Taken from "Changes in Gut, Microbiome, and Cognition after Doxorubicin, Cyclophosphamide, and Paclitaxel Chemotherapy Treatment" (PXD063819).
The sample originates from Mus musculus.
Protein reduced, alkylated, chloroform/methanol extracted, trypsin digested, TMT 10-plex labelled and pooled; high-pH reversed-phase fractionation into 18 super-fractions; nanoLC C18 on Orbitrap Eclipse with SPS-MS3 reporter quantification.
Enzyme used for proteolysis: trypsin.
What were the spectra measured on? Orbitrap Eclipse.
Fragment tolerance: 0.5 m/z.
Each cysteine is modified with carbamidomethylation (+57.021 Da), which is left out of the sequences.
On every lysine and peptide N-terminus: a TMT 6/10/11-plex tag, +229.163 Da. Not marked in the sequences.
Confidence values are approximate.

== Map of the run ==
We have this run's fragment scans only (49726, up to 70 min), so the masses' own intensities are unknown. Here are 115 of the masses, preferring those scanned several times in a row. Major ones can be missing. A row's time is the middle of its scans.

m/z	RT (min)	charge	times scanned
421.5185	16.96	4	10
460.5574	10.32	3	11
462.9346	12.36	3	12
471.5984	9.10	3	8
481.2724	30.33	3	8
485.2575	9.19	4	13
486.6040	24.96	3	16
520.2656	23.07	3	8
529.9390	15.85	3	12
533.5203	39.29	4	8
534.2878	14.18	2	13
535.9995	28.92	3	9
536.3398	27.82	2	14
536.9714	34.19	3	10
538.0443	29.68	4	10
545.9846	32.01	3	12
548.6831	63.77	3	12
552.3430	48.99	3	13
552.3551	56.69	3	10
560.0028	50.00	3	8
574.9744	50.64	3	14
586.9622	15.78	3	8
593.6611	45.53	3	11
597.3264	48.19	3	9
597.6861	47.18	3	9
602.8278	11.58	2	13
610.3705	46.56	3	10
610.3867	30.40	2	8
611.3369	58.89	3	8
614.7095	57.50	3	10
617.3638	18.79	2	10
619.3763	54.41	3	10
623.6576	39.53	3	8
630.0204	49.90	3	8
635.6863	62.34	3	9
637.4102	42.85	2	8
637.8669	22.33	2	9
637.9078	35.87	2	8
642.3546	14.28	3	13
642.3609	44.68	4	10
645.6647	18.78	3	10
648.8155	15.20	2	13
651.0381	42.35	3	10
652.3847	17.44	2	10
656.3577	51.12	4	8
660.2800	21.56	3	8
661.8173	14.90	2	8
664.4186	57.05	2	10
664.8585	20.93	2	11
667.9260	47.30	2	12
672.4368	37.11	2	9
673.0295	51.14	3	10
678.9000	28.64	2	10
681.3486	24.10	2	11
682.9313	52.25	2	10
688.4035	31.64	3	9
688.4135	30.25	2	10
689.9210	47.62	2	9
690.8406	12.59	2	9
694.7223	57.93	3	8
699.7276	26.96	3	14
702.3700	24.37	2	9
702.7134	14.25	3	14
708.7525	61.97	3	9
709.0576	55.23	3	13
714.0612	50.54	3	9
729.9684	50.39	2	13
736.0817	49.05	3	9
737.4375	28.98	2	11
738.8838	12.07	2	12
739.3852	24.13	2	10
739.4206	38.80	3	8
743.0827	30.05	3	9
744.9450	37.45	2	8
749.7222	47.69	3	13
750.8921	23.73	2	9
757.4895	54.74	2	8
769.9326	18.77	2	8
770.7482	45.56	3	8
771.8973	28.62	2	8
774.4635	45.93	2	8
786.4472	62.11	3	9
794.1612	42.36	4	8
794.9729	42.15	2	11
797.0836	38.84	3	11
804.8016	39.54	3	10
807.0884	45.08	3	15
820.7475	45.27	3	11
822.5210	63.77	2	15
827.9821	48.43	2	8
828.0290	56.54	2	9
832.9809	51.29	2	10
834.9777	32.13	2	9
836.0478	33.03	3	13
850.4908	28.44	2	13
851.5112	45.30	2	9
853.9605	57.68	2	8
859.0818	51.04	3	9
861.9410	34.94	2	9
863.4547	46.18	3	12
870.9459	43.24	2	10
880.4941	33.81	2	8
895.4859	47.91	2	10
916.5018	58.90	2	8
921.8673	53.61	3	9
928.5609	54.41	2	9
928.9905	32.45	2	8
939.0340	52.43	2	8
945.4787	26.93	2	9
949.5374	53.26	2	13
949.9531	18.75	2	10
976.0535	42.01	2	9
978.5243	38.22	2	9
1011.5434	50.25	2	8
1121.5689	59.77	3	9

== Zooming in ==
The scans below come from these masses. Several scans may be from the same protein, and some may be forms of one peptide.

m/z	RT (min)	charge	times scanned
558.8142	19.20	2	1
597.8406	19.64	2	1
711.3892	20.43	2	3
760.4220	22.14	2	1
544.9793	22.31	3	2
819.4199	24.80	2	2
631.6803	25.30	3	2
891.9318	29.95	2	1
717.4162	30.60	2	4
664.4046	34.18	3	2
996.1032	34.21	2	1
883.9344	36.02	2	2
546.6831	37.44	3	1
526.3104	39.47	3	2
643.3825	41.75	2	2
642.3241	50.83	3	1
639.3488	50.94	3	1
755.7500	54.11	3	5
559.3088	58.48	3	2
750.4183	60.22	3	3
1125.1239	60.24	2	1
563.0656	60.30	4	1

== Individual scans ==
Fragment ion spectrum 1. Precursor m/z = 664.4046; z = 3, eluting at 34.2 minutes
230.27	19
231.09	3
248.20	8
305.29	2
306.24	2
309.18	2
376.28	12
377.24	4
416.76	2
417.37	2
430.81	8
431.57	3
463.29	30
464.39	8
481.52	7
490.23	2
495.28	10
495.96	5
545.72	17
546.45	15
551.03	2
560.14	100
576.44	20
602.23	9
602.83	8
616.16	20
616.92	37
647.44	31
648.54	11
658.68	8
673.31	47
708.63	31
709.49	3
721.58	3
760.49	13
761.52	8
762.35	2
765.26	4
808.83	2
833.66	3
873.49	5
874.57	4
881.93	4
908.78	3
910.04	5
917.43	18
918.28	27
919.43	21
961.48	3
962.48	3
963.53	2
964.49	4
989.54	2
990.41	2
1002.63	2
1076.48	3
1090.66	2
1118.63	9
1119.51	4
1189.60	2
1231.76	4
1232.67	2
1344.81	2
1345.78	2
Assignments: 376.28 -> y1+; 377.24 -> y1+ M+1; 430.81 -> b4++; 463.29 -> y2+; 464.39 -> y2+ M+1; 495.28 -> b5++; 560.14 -> b6++; 576.44 -> y3+; 616.16 -> b7++; 647.44 -> y4+; 648.54 -> y4+ M+1; 673.31 -> b8++; 708.63 -> b9++; 760.49 -> y5+; 765.26 -> b10++; 873.49 -> y6+; 989.54 -> b5+; 1002.63 -> y7+; 1118.63 -> b6+; 1119.51 -> b6+ M+1; 1231.76 -> b7+; 1232.67 -> b7+ M+1; 1344.81 -> b8+; 1345.78 -> b8+ M+1
Best match: GKSEEEILAISK
Estimated confidence: high
Protein: Carboxylic ester hydrolase (Ces2g, E9PV38)

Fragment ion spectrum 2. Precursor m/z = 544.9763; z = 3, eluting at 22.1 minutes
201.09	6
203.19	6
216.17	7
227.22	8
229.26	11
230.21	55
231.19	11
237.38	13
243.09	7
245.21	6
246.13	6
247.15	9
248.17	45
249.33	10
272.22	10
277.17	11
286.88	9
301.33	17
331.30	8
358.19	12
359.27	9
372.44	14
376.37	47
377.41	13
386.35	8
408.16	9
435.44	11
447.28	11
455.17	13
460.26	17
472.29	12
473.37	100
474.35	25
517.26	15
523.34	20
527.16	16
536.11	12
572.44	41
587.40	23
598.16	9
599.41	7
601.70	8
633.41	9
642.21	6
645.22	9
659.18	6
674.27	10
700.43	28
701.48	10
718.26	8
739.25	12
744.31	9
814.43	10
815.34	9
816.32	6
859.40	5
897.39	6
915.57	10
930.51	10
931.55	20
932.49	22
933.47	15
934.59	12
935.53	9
Assignments: 237.38 -> y2++ or b3++; 301.33 -> b1+; 372.44 -> b2+; 376.37 -> y1+; 377.41 -> y1+ M+1; 473.37 -> y2+ or b3+; 572.44 -> b4+; 587.40 -> y3+; 700.43 -> b5+ or y4-H2O+; 814.43 -> b6+; 915.57 -> b7+
Best match: AATVQNTMNPK
Estimated confidence: high
Protein: Ankyrin repeat and SAM domain-containing protein 4B (Anks4b, Q8K3X6)

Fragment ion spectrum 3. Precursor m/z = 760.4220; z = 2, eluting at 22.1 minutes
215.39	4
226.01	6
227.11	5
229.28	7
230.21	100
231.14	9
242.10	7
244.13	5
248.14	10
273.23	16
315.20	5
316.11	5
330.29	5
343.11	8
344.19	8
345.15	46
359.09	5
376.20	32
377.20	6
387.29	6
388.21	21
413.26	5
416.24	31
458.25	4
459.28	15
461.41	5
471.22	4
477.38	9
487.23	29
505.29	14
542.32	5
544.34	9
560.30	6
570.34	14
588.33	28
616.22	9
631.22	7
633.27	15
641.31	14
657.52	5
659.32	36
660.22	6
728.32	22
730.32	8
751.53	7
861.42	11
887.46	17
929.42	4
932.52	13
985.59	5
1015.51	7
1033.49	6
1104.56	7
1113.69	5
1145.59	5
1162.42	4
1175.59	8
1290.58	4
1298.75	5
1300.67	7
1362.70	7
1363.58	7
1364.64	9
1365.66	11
Assignments: 345.15 -> b1+; 376.20 -> y1+; 377.20 -> y1+ M+1; 388.21 -> a2+; 416.24 -> b2+; 459.28 -> a3+; 487.23 -> b3+; 505.29 -> y2+; 560.30 -> a4+; 570.34 -> b4-H2O+; 588.33 -> b4+; 633.27 -> y3+; 641.31 -> b5-H2O+; 659.32 -> b5+; 660.22 -> b5+ M+1; 751.53 -> precursor-H2O++; 861.42 -> y5+; 887.46 -> b7+; 932.52 -> y6+; 1033.49 -> y7+; 1104.56 -> y8+; 1175.59 -> y9+
Best match: DAATAVEQEK
Estimated confidence: high
Protein: BAG family molecular chaperone regulator 2 (Bag2, Q91YN9)

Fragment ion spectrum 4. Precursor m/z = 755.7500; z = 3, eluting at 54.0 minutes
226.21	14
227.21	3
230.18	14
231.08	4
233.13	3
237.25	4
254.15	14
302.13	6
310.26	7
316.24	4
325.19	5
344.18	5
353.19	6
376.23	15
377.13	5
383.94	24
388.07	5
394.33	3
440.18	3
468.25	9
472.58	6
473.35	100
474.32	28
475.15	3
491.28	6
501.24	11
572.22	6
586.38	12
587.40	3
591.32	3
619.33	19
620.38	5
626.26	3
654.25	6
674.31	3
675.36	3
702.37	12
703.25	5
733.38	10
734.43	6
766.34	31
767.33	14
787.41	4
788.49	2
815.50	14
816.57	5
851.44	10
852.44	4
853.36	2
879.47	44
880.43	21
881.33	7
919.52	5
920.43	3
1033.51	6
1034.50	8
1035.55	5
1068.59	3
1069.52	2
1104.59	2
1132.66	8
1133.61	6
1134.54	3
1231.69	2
Assignments: 316.24 -> a1+; 344.18 -> b1+; 376.23 -> y1+; 377.13 -> y1+ M+1; 383.94 -> b4++; 473.35 -> y2+; 474.32 -> y2+ M+1; 491.28 -> b2+; 586.38 -> y3+; 587.40 -> y3+ M+1; 591.32 -> a3+; 619.33 -> b3+; 620.38 -> b3+ M+1; 702.37 -> b11++; 733.38 -> y4+; 734.43 -> y4+ M+1; 766.34 -> b4+; 767.33 -> b4+ M+1; 851.44 -> a5+; 879.47 -> b5+; 880.43 -> b5+ M+1; 919.52 -> y6+; 920.43 -> y6+ M+1; 1033.51 -> b7+; 1034.50 -> y7+; 1035.55 -> y7+ M+1; 1132.66 -> b8+; 1231.69 -> b9+
Best match: NFQM(+15.99)IPGVVDGEFLPK
Estimated confidence: high
Protein: Carboxylic ester hydrolase (Ces2g, E9PV38)

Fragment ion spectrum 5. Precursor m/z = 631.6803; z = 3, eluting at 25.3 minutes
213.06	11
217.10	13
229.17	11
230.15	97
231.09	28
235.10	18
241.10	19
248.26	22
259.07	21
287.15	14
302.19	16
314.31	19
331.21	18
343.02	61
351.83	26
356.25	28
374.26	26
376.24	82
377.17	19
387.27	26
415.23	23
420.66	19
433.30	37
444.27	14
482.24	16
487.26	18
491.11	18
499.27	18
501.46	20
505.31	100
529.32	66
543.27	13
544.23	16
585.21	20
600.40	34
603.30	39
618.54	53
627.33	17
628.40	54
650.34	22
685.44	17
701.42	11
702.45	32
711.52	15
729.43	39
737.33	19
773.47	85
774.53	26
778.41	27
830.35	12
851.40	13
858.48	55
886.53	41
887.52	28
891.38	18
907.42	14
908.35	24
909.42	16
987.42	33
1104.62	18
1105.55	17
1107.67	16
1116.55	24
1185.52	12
Assignments: 356.25 -> b2-H2O+; 374.26 -> b2+; 376.24 -> y1+; 377.17 -> y1+ M+1; 433.30 -> y2+; 603.30 -> b4+; 650.34 -> y4+; 702.45 -> b5+; 737.33 -> y5+; 773.47 -> b6+; 774.53 -> b6+ M+1; 851.40 -> y6+; 886.53 -> b7+; 887.52 -> b7+ M+1; 891.38 -> y7-NH3+; 908.35 -> y7+; 909.42 -> y7+ M+1
Best match: SGQTVALVGNSGCGK
Estimated confidence: high
Protein: ATP-dependent translocase ABCB1 (Abcb1a, P21447) (or a close relative)

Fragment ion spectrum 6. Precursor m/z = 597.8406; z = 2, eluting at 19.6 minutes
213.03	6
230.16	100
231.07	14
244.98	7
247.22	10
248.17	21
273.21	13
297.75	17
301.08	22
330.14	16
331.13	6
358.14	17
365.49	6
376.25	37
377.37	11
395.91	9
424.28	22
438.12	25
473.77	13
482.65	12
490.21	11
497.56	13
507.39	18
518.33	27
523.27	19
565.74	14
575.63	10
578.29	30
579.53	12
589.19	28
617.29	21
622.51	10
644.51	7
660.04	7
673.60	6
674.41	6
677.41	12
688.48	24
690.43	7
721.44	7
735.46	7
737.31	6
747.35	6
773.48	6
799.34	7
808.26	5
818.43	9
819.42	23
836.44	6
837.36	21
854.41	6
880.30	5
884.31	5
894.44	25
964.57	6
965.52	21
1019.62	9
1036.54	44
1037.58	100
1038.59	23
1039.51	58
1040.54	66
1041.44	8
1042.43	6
Assignments: 273.21 -> a1+; 301.08 -> b1+; 330.14 -> a2+; 358.14 -> b2+; 376.25 -> y1+; 377.37 -> y1+ M+1; 490.21 -> a3+; 507.39 -> y2+; 518.33 -> b3+; 578.29 -> y3+; 617.29 -> b4+; 677.41 -> y4+; 688.48 -> b5+; 819.42 -> b6+; 837.36 -> y5+; 894.44 -> y6+
Best match: AGCVAMK
Estimated confidence: high
Protein: Macrophage mannose receptor 1 (Mrc1, Q61830)

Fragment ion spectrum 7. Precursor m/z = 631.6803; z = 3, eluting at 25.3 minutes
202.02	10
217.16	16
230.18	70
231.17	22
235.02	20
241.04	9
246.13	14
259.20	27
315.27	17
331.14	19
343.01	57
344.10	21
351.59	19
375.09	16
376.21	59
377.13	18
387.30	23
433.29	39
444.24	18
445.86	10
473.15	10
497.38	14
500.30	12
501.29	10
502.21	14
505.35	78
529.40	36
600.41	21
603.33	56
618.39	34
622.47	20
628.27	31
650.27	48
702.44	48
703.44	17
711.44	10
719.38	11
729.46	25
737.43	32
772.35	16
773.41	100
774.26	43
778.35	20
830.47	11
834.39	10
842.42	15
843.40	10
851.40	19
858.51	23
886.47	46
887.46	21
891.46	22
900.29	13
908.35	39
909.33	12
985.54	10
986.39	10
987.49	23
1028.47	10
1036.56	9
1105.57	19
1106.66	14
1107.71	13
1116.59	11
The same precursor as scan 5 and at about the same time. The peaks in common include that scan's b6+, b7+, y1+, y2+, y4+, y5+, y6+ and y7+.
Assignments: 217.16 -> y2++; 376.21 -> y1+; 377.13 -> y1+ M+1; 433.29 -> y2+; 444.24 -> b7++; 445.86 -> y7-H2O++; 502.21 -> b3+; 603.33 -> b4+; 622.47 -> b11++; 650.27 -> y4+; 702.44 -> b5+; 703.44 -> b5+ M+1; 719.38 -> y5-H2O+; 737.43 -> y5+; 773.41 -> b6+; 774.26 -> b6+ M+1; 834.39 -> y6-NH3+; 851.40 -> y6+; 886.47 -> b7+; 887.46 -> b7+ M+1; 908.35 -> y7+; 909.33 -> y7+ M+1; 985.54 -> b8+
Best match: SGQTVALVGNSGCGK
Estimated confidence: high
Protein: ATP-dependent translocase ABCB1 (Abcb1a, P21447) (or a close relative)

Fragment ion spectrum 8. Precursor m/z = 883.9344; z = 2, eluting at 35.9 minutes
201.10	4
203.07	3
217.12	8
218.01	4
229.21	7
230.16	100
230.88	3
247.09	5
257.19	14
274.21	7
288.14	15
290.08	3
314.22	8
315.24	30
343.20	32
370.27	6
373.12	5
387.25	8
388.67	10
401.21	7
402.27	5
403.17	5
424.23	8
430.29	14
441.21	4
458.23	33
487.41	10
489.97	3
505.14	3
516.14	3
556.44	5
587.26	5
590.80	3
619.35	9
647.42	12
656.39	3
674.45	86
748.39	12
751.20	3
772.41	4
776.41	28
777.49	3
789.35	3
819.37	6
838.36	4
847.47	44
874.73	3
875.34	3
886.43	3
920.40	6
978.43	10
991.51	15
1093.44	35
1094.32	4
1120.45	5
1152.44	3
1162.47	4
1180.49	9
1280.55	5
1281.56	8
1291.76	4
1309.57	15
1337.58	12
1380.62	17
Assignments: 257.19 -> y2-NH3+; 274.21 -> y2+; 315.24 -> a1+; 343.20 -> b1+; 370.27 -> y3-NH3+; 387.25 -> y3+; 430.29 -> b2+; 441.21 -> y4-NH3+; 458.23 -> y4+; 487.41 -> b3+; 587.26 -> y5+; 619.35 -> a4+; 647.42 -> b4+; 656.39 -> y6-H2O+; 674.45 -> y6+; 748.39 -> a5+; 772.41 -> y7-NH3+; 776.41 -> b5+; 777.49 -> b5+ M+1; 789.35 -> y7+; 819.37 -> a6+; 847.47 -> b6+; 920.40 -> y8+; 978.43 -> b7+; 991.51 -> y9+; 1093.44 -> b8+; 1094.32 -> b8+ M+1; 1120.45 -> y10+; 1162.47 -> b9-H2O+; 1180.49 -> b9+; 1280.55 -> y11+; 1281.56 -> a10+; 1309.57 -> b10+; 1337.58 -> y12+; 1380.62 -> b11+
Best match: LSGCEAMDSEALVR
Estimated confidence: high
Protein: Carboxylic ester hydrolase (Ces2g, E9PV38)

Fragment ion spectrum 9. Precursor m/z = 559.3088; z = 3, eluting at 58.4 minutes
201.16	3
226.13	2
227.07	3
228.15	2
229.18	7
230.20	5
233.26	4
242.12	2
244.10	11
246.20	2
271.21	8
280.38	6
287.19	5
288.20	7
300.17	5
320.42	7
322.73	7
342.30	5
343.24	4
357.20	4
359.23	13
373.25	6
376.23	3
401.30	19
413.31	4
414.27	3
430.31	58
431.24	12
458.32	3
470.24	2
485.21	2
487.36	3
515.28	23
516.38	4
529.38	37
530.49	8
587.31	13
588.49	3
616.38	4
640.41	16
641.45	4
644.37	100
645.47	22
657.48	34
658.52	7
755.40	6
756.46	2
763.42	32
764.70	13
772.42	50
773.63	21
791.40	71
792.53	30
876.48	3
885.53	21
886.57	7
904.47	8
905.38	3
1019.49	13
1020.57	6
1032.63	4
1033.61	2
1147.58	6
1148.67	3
Assignments: 271.21 -> y2-NH3+; 287.19 -> b1+; 288.20 -> y2+; 342.30 -> y3-NH3+; 359.23 -> y3+; 373.25 -> a2+; 401.30 -> b2+; 413.31 -> y4-NH3+; 430.31 -> y4+; 431.24 -> y4+ M+1; 529.38 -> y5+; 530.49 -> y5+ M+1; 587.31 -> b3+; 588.49 -> b3+ M+1; 616.38 -> a4+; 640.41 -> y6-NH3+; 641.45 -> y6-NH3+ M+1; 644.37 -> b4+; 645.47 -> b4+ M+1; 657.48 -> y6+; 658.52 -> y6+ M+1; 755.40 -> y7-NH3+; 756.46 -> y7-NH3+ M+1; 763.42 -> a5+; 772.42 -> y7+; 791.40 -> b5+; 792.53 -> b5+ M+1; 885.53 -> y8+; 904.47 -> b6+; 905.38 -> b6+ M+1; 1019.49 -> b7+; 1020.57 -> b7+ M+1; 1032.63 -> y9+; 1033.61 -> y9+ M+1; 1147.58 -> b8+; 1148.67 -> b8+ M+1
Best match: GNWGFLDQVAALR
Estimated confidence: high
Protein: Carboxylic ester hydrolase (Ces2g, E9PV38)

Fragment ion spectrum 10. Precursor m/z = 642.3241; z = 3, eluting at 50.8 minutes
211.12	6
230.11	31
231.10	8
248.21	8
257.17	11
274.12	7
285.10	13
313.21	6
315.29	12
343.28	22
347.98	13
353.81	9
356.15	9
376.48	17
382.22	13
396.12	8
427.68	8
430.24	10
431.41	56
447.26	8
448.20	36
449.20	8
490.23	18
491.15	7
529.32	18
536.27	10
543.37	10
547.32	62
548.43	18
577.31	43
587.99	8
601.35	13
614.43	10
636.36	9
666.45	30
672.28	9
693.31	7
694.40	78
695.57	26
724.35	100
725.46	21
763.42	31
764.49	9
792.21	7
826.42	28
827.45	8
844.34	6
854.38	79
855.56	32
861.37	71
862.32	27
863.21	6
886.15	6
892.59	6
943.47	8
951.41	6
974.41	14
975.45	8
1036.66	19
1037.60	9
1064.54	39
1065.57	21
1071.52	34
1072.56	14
Assignments: 274.12 -> b3++; 315.29 -> a1+; 343.28 -> b1+; 427.68 -> b5++; 430.24 -> y4-H2O+; 431.41 -> y7++; 448.20 -> y4+; 449.20 -> y4+ M+1; 490.23 -> b2+; 491.15 -> b2+ M+1; 529.32 -> b3-H2O+; 536.27 -> y9++; 547.32 -> b3+; 548.43 -> b3+ M+1; 577.31 -> y5+; 601.35 -> b8++; 636.36 -> precursor-H2O+++; 694.40 -> b4+; 695.57 -> b4+ M+1; 724.35 -> y6+; 725.46 -> y6+ M+1; 826.42 -> a5+; 844.34 -> y7-NH3+; 854.38 -> b5+; 855.56 -> b5+ M+1; 861.37 -> y7+; 862.32 -> y7+ M+1; 951.41 -> b6+; 974.41 -> y8+; 975.45 -> y8+ M+1; 1064.54 -> b7+; 1065.57 -> b7+ M+1; 1071.52 -> y9+; 1072.56 -> y9+ M+1
Best match: LFGFCPLHFEGSER
Estimated confidence: high
Protein: Macrophage mannose receptor 1 (Mrc1, Q61830)

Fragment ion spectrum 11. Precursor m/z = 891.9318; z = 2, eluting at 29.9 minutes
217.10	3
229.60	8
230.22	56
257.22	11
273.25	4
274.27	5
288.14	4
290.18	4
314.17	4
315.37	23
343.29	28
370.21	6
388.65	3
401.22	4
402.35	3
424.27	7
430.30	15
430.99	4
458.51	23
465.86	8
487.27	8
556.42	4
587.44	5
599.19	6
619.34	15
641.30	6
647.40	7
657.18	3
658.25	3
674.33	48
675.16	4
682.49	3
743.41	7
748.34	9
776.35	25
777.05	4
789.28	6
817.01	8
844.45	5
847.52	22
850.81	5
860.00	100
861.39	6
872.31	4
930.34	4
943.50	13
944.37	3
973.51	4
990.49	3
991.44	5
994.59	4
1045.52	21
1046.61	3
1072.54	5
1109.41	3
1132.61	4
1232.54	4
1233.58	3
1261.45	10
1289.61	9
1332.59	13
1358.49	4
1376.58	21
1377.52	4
Relative to scan 8, the neutral mass is about 15.99 Da heavier. Recurring here: that scan's b4+, b5+, b6+, y2+, y4+, y5+, y6+ and y7+. Shifted by that mass: scan 8's b7+ to 994.59, b8+ to 1109.41.
Assignments: 257.22 -> y2-NH3+; 274.27 -> y2+; 315.37 -> a1+; 343.29 -> b1+; 370.21 -> y3-NH3+; 430.30 -> b2+; 458.51 -> y4+; 487.27 -> b3+; 587.44 -> y5+; 619.34 -> a4+; 647.40 -> b4+; 674.33 -> y6+; 675.16 -> y6+ M+1; 748.34 -> a5+; 776.35 -> b5+; 789.28 -> y7+; 847.52 -> b6+; 990.49 -> y9-NH3+; 994.59 -> b7+; 1109.41 -> b8+
Best match: LSGCEAM(+15.99)DSEALVR
Estimated confidence: high
Protein: Carboxylic ester hydrolase (Ces2g, E9PV38)

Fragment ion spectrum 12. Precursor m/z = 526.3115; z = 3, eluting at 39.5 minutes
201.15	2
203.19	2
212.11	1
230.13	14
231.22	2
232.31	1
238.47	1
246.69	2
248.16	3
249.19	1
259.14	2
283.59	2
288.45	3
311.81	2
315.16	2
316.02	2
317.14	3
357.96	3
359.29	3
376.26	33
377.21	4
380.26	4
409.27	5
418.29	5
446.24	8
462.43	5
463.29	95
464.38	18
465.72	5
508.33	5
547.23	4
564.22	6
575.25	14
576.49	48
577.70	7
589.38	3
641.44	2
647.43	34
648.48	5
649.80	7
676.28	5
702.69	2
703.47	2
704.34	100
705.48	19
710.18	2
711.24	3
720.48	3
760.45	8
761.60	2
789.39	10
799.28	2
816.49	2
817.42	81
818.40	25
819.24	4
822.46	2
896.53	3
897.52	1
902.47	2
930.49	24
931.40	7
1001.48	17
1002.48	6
Relative to scan 1, the neutral mass is about 414.28 Da lighter. Recurring here: that scan's y1+, y2+, y3+, y4+ and y5+. Shifted by that mass, divided by the ion's charge: scan 1's b5+ to 575.25 (b3+ here), b6+ to 704.34 (b4+ here), b7+ to 817.42 (b5+ here), b7++ to 409.27 (b5++ here), b8+ to 930.49 (b6+ here).
Assignments: 317.14 -> b1+; 359.29 -> y1-NH3+; 376.26 -> y1+; 377.21 -> y1+ M+1; 409.27 -> b5++; 418.29 -> a2+; 446.24 -> b2+; 463.29 -> y2+; 464.38 -> y2+ M+1; 465.72 -> b6++; 547.23 -> a3+; 575.25 -> b3+; 576.49 -> y3+; 647.43 -> y4+; 648.48 -> y4+ M+1; 676.28 -> a4+; 704.34 -> b4+; 705.48 -> b4+ M+1; 760.45 -> y5+; 761.60 -> y5+ M+1; 789.39 -> a5+; 817.42 -> b5+; 818.40 -> b5+ M+1; 930.49 -> b6+; 931.40 -> b6+ M+1; 1001.48 -> b7+
Best match: SEEEILAISK
Estimated confidence: high
Protein: Carboxylic ester hydrolase (Ces2g, E9PV38)

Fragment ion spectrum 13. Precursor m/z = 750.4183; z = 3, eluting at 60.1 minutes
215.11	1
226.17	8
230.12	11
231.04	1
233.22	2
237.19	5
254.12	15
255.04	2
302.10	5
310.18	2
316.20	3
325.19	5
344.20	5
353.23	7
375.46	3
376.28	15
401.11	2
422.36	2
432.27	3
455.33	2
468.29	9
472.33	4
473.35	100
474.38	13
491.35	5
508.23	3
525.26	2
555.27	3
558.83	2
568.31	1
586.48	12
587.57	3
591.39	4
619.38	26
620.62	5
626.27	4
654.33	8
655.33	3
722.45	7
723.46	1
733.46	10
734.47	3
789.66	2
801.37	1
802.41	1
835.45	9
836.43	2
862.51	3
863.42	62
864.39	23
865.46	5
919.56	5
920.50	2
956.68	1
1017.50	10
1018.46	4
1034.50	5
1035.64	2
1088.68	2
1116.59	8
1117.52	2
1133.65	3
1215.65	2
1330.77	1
Compared with scan 4, the neutral mass is about 16.00 Da lighter. Recurring here: scan 4's b2+, b3+, y1+, y2+, y3+, y4+, y6+ and y7+. Shifted by that mass: that scan's b5+ to 863.42, b7+ to 1017.50, b8+ to 1116.59, b9+ to 1215.65.
Assignments: 237.19 -> y2++; 316.20 -> a1+; 344.20 -> b1+; 376.28 -> y1+; 455.33 -> y2-H2O+; 473.35 -> y2+; 474.38 -> y2+ M+1; 491.35 -> b2+; 586.48 -> y3+; 587.57 -> y3+ M+1; 591.39 -> a3+; 619.38 -> b3+; 733.46 -> y4+; 734.47 -> y4+ M+1; 835.45 -> a5+; 862.51 -> y5+; 863.42 -> b5+; 864.39 -> b5+ M+1; 919.56 -> y6+; 920.50 -> y6+ M+1; 1017.50 -> b7+; 1018.46 -> b7+ M+1; 1034.50 -> y7+; 1035.64 -> y7+ M+1; 1116.59 -> b8+; 1117.52 -> b8+ M+1; 1133.65 -> y8+; 1215.65 -> b9+; 1330.77 -> b10+
Best match: NFQMIPGVVDGEFLPK
Estimated confidence: high
Protein: Carboxylic ester hydrolase (Ces2g, E9PV38)

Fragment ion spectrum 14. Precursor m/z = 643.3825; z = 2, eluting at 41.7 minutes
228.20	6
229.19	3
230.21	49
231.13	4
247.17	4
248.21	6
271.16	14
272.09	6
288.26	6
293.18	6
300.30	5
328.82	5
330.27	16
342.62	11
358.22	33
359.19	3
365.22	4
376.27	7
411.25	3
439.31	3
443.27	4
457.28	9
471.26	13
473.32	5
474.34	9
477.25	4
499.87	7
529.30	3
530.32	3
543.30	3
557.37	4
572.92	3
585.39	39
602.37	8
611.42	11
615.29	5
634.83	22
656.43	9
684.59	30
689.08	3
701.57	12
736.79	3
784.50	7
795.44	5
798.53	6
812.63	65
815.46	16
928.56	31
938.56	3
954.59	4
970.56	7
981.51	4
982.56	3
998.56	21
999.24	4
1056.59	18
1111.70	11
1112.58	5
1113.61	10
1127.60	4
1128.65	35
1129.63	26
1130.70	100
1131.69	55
Assignments: 271.16 -> y2-NH3+; 288.26 -> y2+; 330.27 -> a1+; 358.22 -> b1+; 359.19 -> b1+ M+1; 443.27 -> a2+; 457.28 -> y3-NH3+; 471.26 -> b2+; 474.34 -> y3+; 557.37 -> a3+; 585.39 -> b3+; 602.37 -> y4+; 656.43 -> a4+; 684.59 -> b4+; 701.57 -> y5+; 784.50 -> a5+; 795.44 -> b5-NH3+; 798.53 -> y6-NH3+; 812.63 -> b5+; 815.46 -> y6+; 928.56 -> y7+; 970.56 -> a6+; 981.51 -> b6-NH3+; 998.56 -> b6+; 1111.70 -> b7+; 1112.58 -> b7+ M+1
Best match: QLNVQWLR
Estimated confidence: high
Protein: ATP-dependent translocase ABCB1 (Abcb1a, P21447) (or a close relative)

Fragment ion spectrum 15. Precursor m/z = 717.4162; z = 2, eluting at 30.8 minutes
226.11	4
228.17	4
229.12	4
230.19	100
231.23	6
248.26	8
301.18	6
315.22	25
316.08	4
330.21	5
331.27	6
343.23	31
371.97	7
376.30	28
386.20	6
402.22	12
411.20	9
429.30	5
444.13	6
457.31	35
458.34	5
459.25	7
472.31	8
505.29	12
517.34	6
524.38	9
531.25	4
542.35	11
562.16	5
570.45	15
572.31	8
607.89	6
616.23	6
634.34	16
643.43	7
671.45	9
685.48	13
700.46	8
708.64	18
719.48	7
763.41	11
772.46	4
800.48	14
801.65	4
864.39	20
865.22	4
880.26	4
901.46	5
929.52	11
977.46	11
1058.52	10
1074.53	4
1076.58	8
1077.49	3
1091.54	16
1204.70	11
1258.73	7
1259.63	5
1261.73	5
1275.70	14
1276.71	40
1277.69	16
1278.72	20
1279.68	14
Assignments: 315.22 -> a1+; 343.23 -> b1+; 376.30 -> y1+; 429.30 -> a2+; 457.31 -> b2+; 458.34 -> b2+ M+1; 505.29 -> y2+; 542.35 -> a3+; 570.45 -> b3+; 616.23 -> y3-H2O+; 634.34 -> y3+; 643.43 -> a4+; 671.45 -> b4+; 708.64 -> precursor-H2O++; 763.41 -> y4+; 772.46 -> a5+; 800.48 -> b5+; 801.65 -> b5+ M+1; 864.39 -> y5+; 865.22 -> y5+ M+1; 901.46 -> a6+; 929.52 -> b6+; 977.46 -> y6+; 1058.52 -> b7+; 1074.53 -> y7-NH3+; 1091.54 -> y7+
Best match: LNLTEEEK
Estimated confidence: high
Protein: Carboxylic ester hydrolase (Ces2g, E9PV38)

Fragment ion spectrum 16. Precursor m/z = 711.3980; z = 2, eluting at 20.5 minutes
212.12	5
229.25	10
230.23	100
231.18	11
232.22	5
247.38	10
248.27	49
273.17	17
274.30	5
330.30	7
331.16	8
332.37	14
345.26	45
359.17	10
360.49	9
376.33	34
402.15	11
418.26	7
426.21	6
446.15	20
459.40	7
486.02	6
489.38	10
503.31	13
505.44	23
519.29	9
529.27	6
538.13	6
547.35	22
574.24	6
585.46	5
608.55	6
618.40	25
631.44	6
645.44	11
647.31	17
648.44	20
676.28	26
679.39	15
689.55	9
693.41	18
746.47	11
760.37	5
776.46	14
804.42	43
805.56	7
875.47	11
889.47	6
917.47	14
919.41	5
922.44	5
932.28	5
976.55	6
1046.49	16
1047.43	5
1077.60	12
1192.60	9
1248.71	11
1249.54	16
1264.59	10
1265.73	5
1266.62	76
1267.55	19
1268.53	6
Assignments: 345.26 -> b1+; 359.17 -> y1-NH3+; 376.33 -> y1+; 418.26 -> a2+; 446.15 -> b2+; 505.44 -> y2+; 519.29 -> a3+; 529.27 -> b3-H2O+; 547.35 -> b3+; 618.40 -> y3+; 676.28 -> b4+; 746.47 -> y4+; 804.42 -> b5+; 805.56 -> b5+ M+1; 875.47 -> y5+; 889.47 -> a6+; 917.47 -> b6+; 976.55 -> y6+; 1046.49 -> b7+; 1047.43 -> b7+ M+1; 1077.60 -> y7+
Best match: DTTEQLEK
Estimated confidence: high
Protein: Ankyrin repeat and SAM domain-containing protein 4B (Anks4b, Q8K3X6)

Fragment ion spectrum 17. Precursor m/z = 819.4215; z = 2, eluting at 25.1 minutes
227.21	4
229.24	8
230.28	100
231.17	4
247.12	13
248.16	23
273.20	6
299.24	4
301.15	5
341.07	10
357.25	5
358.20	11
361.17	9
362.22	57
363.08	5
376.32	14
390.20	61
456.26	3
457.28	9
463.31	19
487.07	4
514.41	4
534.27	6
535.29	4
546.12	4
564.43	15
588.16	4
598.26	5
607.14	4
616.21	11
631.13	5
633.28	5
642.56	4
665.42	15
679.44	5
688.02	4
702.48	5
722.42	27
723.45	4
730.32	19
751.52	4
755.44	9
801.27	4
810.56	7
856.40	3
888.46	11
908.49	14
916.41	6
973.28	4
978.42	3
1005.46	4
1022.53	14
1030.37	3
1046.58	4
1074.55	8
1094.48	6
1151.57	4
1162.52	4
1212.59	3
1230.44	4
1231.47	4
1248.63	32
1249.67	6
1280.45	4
Assignments: 358.20 -> y1-H2O+; 362.22 -> a1+; 376.32 -> y1+; 390.20 -> b1+; 463.31 -> y2+; 564.43 -> y3+; 598.26 -> b3-H2O+; 616.21 -> b3+; 665.42 -> y4+; 702.48 -> a4+; 722.42 -> y5+; 723.45 -> y5+ M+1; 730.32 -> b4+; 810.56 -> precursor-H2O++; 888.46 -> a5+; 908.49 -> y6+; 916.41 -> b5+; 1005.46 -> y7-NH3+; 1022.53 -> y7+; 1046.58 -> a7+; 1074.55 -> b7+; 1151.57 -> y8+; 1248.63 -> y9+; 1249.67 -> y9+ M+1
Best match: CPENWGTTSK
Estimated confidence: high
Protein: Macrophage mannose receptor 1 (Mrc1, Q61830)

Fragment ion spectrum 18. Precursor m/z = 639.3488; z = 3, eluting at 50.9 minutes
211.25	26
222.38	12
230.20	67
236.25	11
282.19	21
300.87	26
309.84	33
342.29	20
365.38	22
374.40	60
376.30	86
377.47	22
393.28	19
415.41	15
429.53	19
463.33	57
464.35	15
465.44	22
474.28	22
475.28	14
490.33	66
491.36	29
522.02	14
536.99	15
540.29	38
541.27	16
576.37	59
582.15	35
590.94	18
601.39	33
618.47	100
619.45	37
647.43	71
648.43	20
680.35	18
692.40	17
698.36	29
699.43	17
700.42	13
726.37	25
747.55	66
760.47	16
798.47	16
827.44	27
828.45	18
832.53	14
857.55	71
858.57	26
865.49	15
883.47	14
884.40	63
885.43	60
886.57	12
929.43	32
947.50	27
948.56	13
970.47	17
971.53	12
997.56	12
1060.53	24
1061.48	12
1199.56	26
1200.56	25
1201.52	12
Assignments: 309.84 -> y3++; 376.30 -> y1+; 377.47 -> y1+ M+1; 393.28 -> b1+; 490.33 -> y2+; 491.36 -> y2+ M+1; 540.29 -> b2+; 541.27 -> b2+ M+1; 601.39 -> y3-NH3+; 618.47 -> y3+; 619.45 -> y3+ M+1; 698.36 -> a3+; 726.37 -> b3+; 827.44 -> b4+; 828.45 -> b4+ M+1; 832.53 -> y5+; 884.40 -> b5+; 997.56 -> b6+; 1199.56 -> b8+; 1200.56 -> b8+ M+1
Best match: YFWTGLSDVQNK
Estimated confidence: high
Protein: Macrophage mannose receptor 1 (Mrc1, Q61830)

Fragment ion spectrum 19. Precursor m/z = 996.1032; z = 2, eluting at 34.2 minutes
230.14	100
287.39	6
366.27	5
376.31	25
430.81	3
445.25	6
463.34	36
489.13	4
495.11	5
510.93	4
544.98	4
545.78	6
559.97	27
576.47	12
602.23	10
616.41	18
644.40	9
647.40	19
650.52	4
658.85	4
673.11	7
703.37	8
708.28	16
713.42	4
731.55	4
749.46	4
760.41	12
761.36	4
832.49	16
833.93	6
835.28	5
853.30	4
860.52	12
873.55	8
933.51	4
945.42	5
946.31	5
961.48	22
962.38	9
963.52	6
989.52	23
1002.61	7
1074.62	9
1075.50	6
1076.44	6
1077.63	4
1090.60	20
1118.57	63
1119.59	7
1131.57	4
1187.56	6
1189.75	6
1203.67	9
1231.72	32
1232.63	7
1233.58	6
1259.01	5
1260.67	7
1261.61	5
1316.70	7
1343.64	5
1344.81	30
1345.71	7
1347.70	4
Same neutral mass as scan 1, in a different charge state and at about the same time. Recurring here: that scan's b8+, y1+, y2+, y3+, y4+, y5+, y6+ and y7+.
Assignments: 376.31 -> y1+; 445.25 -> y2-H2O+; 463.34 -> y2+; 559.97 -> b6++; 576.47 -> y3+; 616.41 -> a2+; 644.40 -> b2+; 647.40 -> y4+; 703.37 -> a3+; 713.42 -> b3-H2O+; 731.55 -> b3+; 760.41 -> y5+; 761.36 -> y5+ M+1; 832.49 -> a4+; 860.52 -> b4+; 873.55 -> y6+; 961.48 -> a5+; 989.52 -> b5+; 1002.61 -> y7+; 1090.60 -> a6+; 1118.57 -> b6+; 1119.59 -> b6+ M+1; 1131.57 -> y8+; 1203.67 -> a7+; 1231.72 -> b7+; 1232.63 -> b7+ M+1; 1260.67 -> y9+; 1261.61 -> y9+ M+1; 1344.81 -> b8+; 1345.71 -> b8+ M+1; 1347.70 -> y10+
Best match: GKSEEEILAISK
Estimated confidence: high
Protein: Carboxylic ester hydrolase (Ces2g, E9PV38)

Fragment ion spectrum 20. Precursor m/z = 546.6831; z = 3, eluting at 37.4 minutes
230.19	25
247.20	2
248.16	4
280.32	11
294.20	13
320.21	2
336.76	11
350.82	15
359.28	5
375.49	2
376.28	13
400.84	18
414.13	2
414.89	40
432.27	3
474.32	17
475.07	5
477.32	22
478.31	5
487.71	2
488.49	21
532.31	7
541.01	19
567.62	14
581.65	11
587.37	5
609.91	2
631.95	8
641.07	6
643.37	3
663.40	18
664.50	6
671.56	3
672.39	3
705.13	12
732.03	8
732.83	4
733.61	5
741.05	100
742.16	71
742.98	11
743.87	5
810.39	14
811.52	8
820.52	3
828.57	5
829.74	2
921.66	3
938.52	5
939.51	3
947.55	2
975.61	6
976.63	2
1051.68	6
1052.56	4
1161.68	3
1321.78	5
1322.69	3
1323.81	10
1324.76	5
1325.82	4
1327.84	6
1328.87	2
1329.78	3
Assignments: 294.20 -> b1++; 350.82 -> b2++; 359.28 -> y1-NH3+; 376.28 -> y1+; 414.89 -> b3++; 477.32 -> y2+; 478.31 -> y2+ M+1; 488.49 -> b4++; 541.01 -> precursor-H2O+++; 581.65 -> b5++; 587.37 -> b1+; 631.95 -> b6++; 663.40 -> y3+; 664.50 -> y3+ M+1; 810.39 -> y4+; 828.57 -> b3+; 829.74 -> b3+ M+1; 938.52 -> y5+; 939.51 -> y5+ M+1; 975.61 -> b4+; 976.63 -> b4+ M+1; 1051.68 -> y6+; 1052.56 -> y6+ M+1; 1161.68 -> b5+
Best match: KLQFWTK
Estimated confidence: high
Protein: Carboxylic ester hydrolase (Ces2g, E9PV38)

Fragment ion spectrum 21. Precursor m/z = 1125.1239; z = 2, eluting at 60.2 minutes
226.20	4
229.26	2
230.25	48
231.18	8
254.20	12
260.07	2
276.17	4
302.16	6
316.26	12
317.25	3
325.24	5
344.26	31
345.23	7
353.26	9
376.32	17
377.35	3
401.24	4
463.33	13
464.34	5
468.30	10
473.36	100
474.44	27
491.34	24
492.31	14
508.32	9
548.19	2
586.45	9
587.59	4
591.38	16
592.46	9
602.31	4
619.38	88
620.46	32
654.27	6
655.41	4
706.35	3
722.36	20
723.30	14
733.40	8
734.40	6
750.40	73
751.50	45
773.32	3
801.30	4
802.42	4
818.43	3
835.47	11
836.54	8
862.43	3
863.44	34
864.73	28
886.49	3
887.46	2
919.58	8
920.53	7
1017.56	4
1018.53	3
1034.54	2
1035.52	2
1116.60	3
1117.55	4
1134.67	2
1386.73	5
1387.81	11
Same neutral mass as scan 13, at another charge and at about the same time. The peaks in common include scan 13's b3+, b5+, y1+, y2+, y3+, y5+, y6+ and y7+.
Assignments: 316.26 -> a1+; 344.26 -> b1+; 376.32 -> y1+; 377.35 -> y1+ M+1; 463.33 -> a2+; 473.36 -> y2+; 474.44 -> y2+ M+1; 491.34 -> b2+; 586.45 -> y3+; 587.59 -> y3+ M+1; 591.38 -> a3+; 602.31 -> b3-NH3+; 619.38 -> b3+; 620.46 -> b3+ M+1; 722.36 -> a4+; 733.40 -> b4-NH3+; 750.40 -> b4+; 751.50 -> b4+ M+1; 835.47 -> a5+; 862.43 -> y5+; 863.44 -> b5+; 919.58 -> y6+; 1034.54 -> y7+; 1386.73 -> y11+; 1387.81 -> b11+
Best match: NFQMIPGVVDGEFLPK
Estimated confidence: high
Protein: Carboxylic ester hydrolase (Ces2g, E9PV38)

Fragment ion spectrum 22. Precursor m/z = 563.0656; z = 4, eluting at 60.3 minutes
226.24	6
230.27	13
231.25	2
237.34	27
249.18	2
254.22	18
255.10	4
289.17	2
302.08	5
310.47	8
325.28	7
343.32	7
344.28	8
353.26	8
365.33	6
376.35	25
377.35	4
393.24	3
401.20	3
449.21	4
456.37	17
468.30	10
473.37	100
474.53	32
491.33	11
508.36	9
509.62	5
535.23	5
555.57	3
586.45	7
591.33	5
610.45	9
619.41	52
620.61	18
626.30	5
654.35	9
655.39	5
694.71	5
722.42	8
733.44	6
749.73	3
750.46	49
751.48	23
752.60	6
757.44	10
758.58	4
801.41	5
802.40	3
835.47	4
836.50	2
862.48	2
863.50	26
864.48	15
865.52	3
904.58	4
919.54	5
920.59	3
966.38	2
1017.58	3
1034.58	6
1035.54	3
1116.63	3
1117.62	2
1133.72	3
Same neutral mass as scan 21, at another charge and at about the same time. The peaks in common include that scan's b3+, b5+, y1+, y2+, y3+, y5+, y6+ and y7+.
Assignments: 237.34 -> y2++; 310.47 -> b3++; 344.28 -> b1+; 376.35 -> y1+; 377.35 -> y1+ M+1; 456.37 -> y2-NH3+; 473.37 -> y2+; 474.53 -> y2+ M+1; 491.33 -> b2+; 586.45 -> y3+; 591.33 -> a3+; 619.41 -> b3+; 620.61 -> b3+ M+1; 722.42 -> a4+; 750.46 -> b4+ or y12++; 862.48 -> y5+; 863.50 -> b5+; 864.48 -> b5+ M+1; 919.54 -> y6+; 920.59 -> y6+ M+1; 1034.58 -> y7+; 1035.54 -> y7+ M+1; 1116.63 -> b8+; 1117.62 -> b8+ M+1; 1133.72 -> y8+
Best match: NFQMIPGVVDGEFLPK
Estimated confidence: high
Protein: Carboxylic ester hydrolase (Ces2g, E9PV38)

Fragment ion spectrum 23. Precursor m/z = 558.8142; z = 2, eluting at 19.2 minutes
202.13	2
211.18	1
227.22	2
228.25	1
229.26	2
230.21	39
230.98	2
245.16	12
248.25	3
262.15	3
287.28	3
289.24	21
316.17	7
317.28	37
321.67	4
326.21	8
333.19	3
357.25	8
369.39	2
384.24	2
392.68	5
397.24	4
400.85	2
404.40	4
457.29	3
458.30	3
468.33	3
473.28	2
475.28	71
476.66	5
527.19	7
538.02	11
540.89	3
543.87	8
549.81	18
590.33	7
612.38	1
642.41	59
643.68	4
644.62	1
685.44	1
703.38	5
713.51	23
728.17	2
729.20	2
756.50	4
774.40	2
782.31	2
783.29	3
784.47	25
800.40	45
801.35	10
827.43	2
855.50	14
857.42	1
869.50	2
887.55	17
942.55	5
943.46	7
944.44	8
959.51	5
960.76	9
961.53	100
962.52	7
Assignments: 245.16 -> y2-NH3+; 262.15 -> y2+; 289.24 -> a1+; 316.17 -> y3-NH3+; 317.28 -> b1+; 333.19 -> y3+; 404.40 -> y4+; 457.29 -> y5-H2O+; 475.28 -> y5+; 549.81 -> precursor-H2O++; 590.33 -> y6+; 642.41 -> b4+; 703.38 -> y7+; 713.51 -> b5+; 756.50 -> a6+; 784.47 -> b6+; 800.40 -> y8+; 801.35 -> y8+ M+1; 855.50 -> b7+; 942.55 -> b8+
Best match: SPLDAAASR
Estimated confidence: high
Protein: Ankyrin repeat and SAM domain-containing protein 4B (Anks4b, Q8K3X6)

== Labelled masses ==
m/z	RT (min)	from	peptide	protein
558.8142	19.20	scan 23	SPLDAAASR	Anks4b
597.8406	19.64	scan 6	AGCVAMK	Mrc1
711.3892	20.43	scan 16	DTTEQLEK	Anks4b
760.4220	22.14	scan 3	DAATAVEQEK	Bag2
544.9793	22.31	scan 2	AATVQNTMNPK	Anks4b
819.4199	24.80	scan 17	CPENWGTTSK	Mrc1
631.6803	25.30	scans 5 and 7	SGQTVALVGNSGCGK	Abcb1a (or a close relative)
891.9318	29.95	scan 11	LSGCEAM(+15.99)DSEALVR	Ces2g
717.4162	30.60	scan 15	LNLTEEEK	Ces2g
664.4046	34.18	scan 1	GKSEEEILAISK	Ces2g
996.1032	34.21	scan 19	GKSEEEILAISK	Ces2g
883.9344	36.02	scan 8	LSGCEAMDSEALVR	Ces2g
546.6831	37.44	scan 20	KLQFWTK	Ces2g
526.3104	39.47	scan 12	SEEEILAISK	Ces2g
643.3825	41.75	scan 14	QLNVQWLR	Abcb1a (or a close relative)
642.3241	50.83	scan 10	LFGFCPLHFEGSER	Mrc1
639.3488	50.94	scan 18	YFWTGLSDVQNK	Mrc1
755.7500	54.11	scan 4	NFQM(+15.99)IPGVVDGEFLPK	Ces2g
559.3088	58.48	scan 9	GNWGFLDQVAALR	Ces2g
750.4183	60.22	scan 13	NFQMIPGVVDGEFLPK	Ces2g
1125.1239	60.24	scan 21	NFQMIPGVVDGEFLPK	Ces2g
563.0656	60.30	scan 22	NFQMIPGVVDGEFLPK	Ces2g

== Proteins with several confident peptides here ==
- Scans 1, 4, 8, 9, 11, 12, 13, 15, 19, 20, 21 and 22: 7 peptides of Carboxylic ester hydrolase (Ces2g, E9PV38). These scans cover residues 195-207, 278-291, 295-322, 475-482 and 535-541 of its 560 residues.
- Scans 2, 16 and 23: 3 peptides of Ankyrin repeat and SAM domain-containing protein 4B (Anks4b, Q8K3X6). These scans cover residues 100-108, 120-130 and 213-220 of its 423 residues.
- Scans 5, 7 and 14: 2 peptides of ATP-dependent translocase ABCB1 (Abcb1a, P21447). These scans cover residues 415-429 and 1099-1106 of its 1276 residues. Each could also come from a close relative.
- Scans 6, 10, 17 and 18: 4 peptides of Macrophage mannose receptor 1 (Mrc1, Q61830). These scans cover residues 205-218, 562-573, 598-604 and 646-655 of its 1456 residues.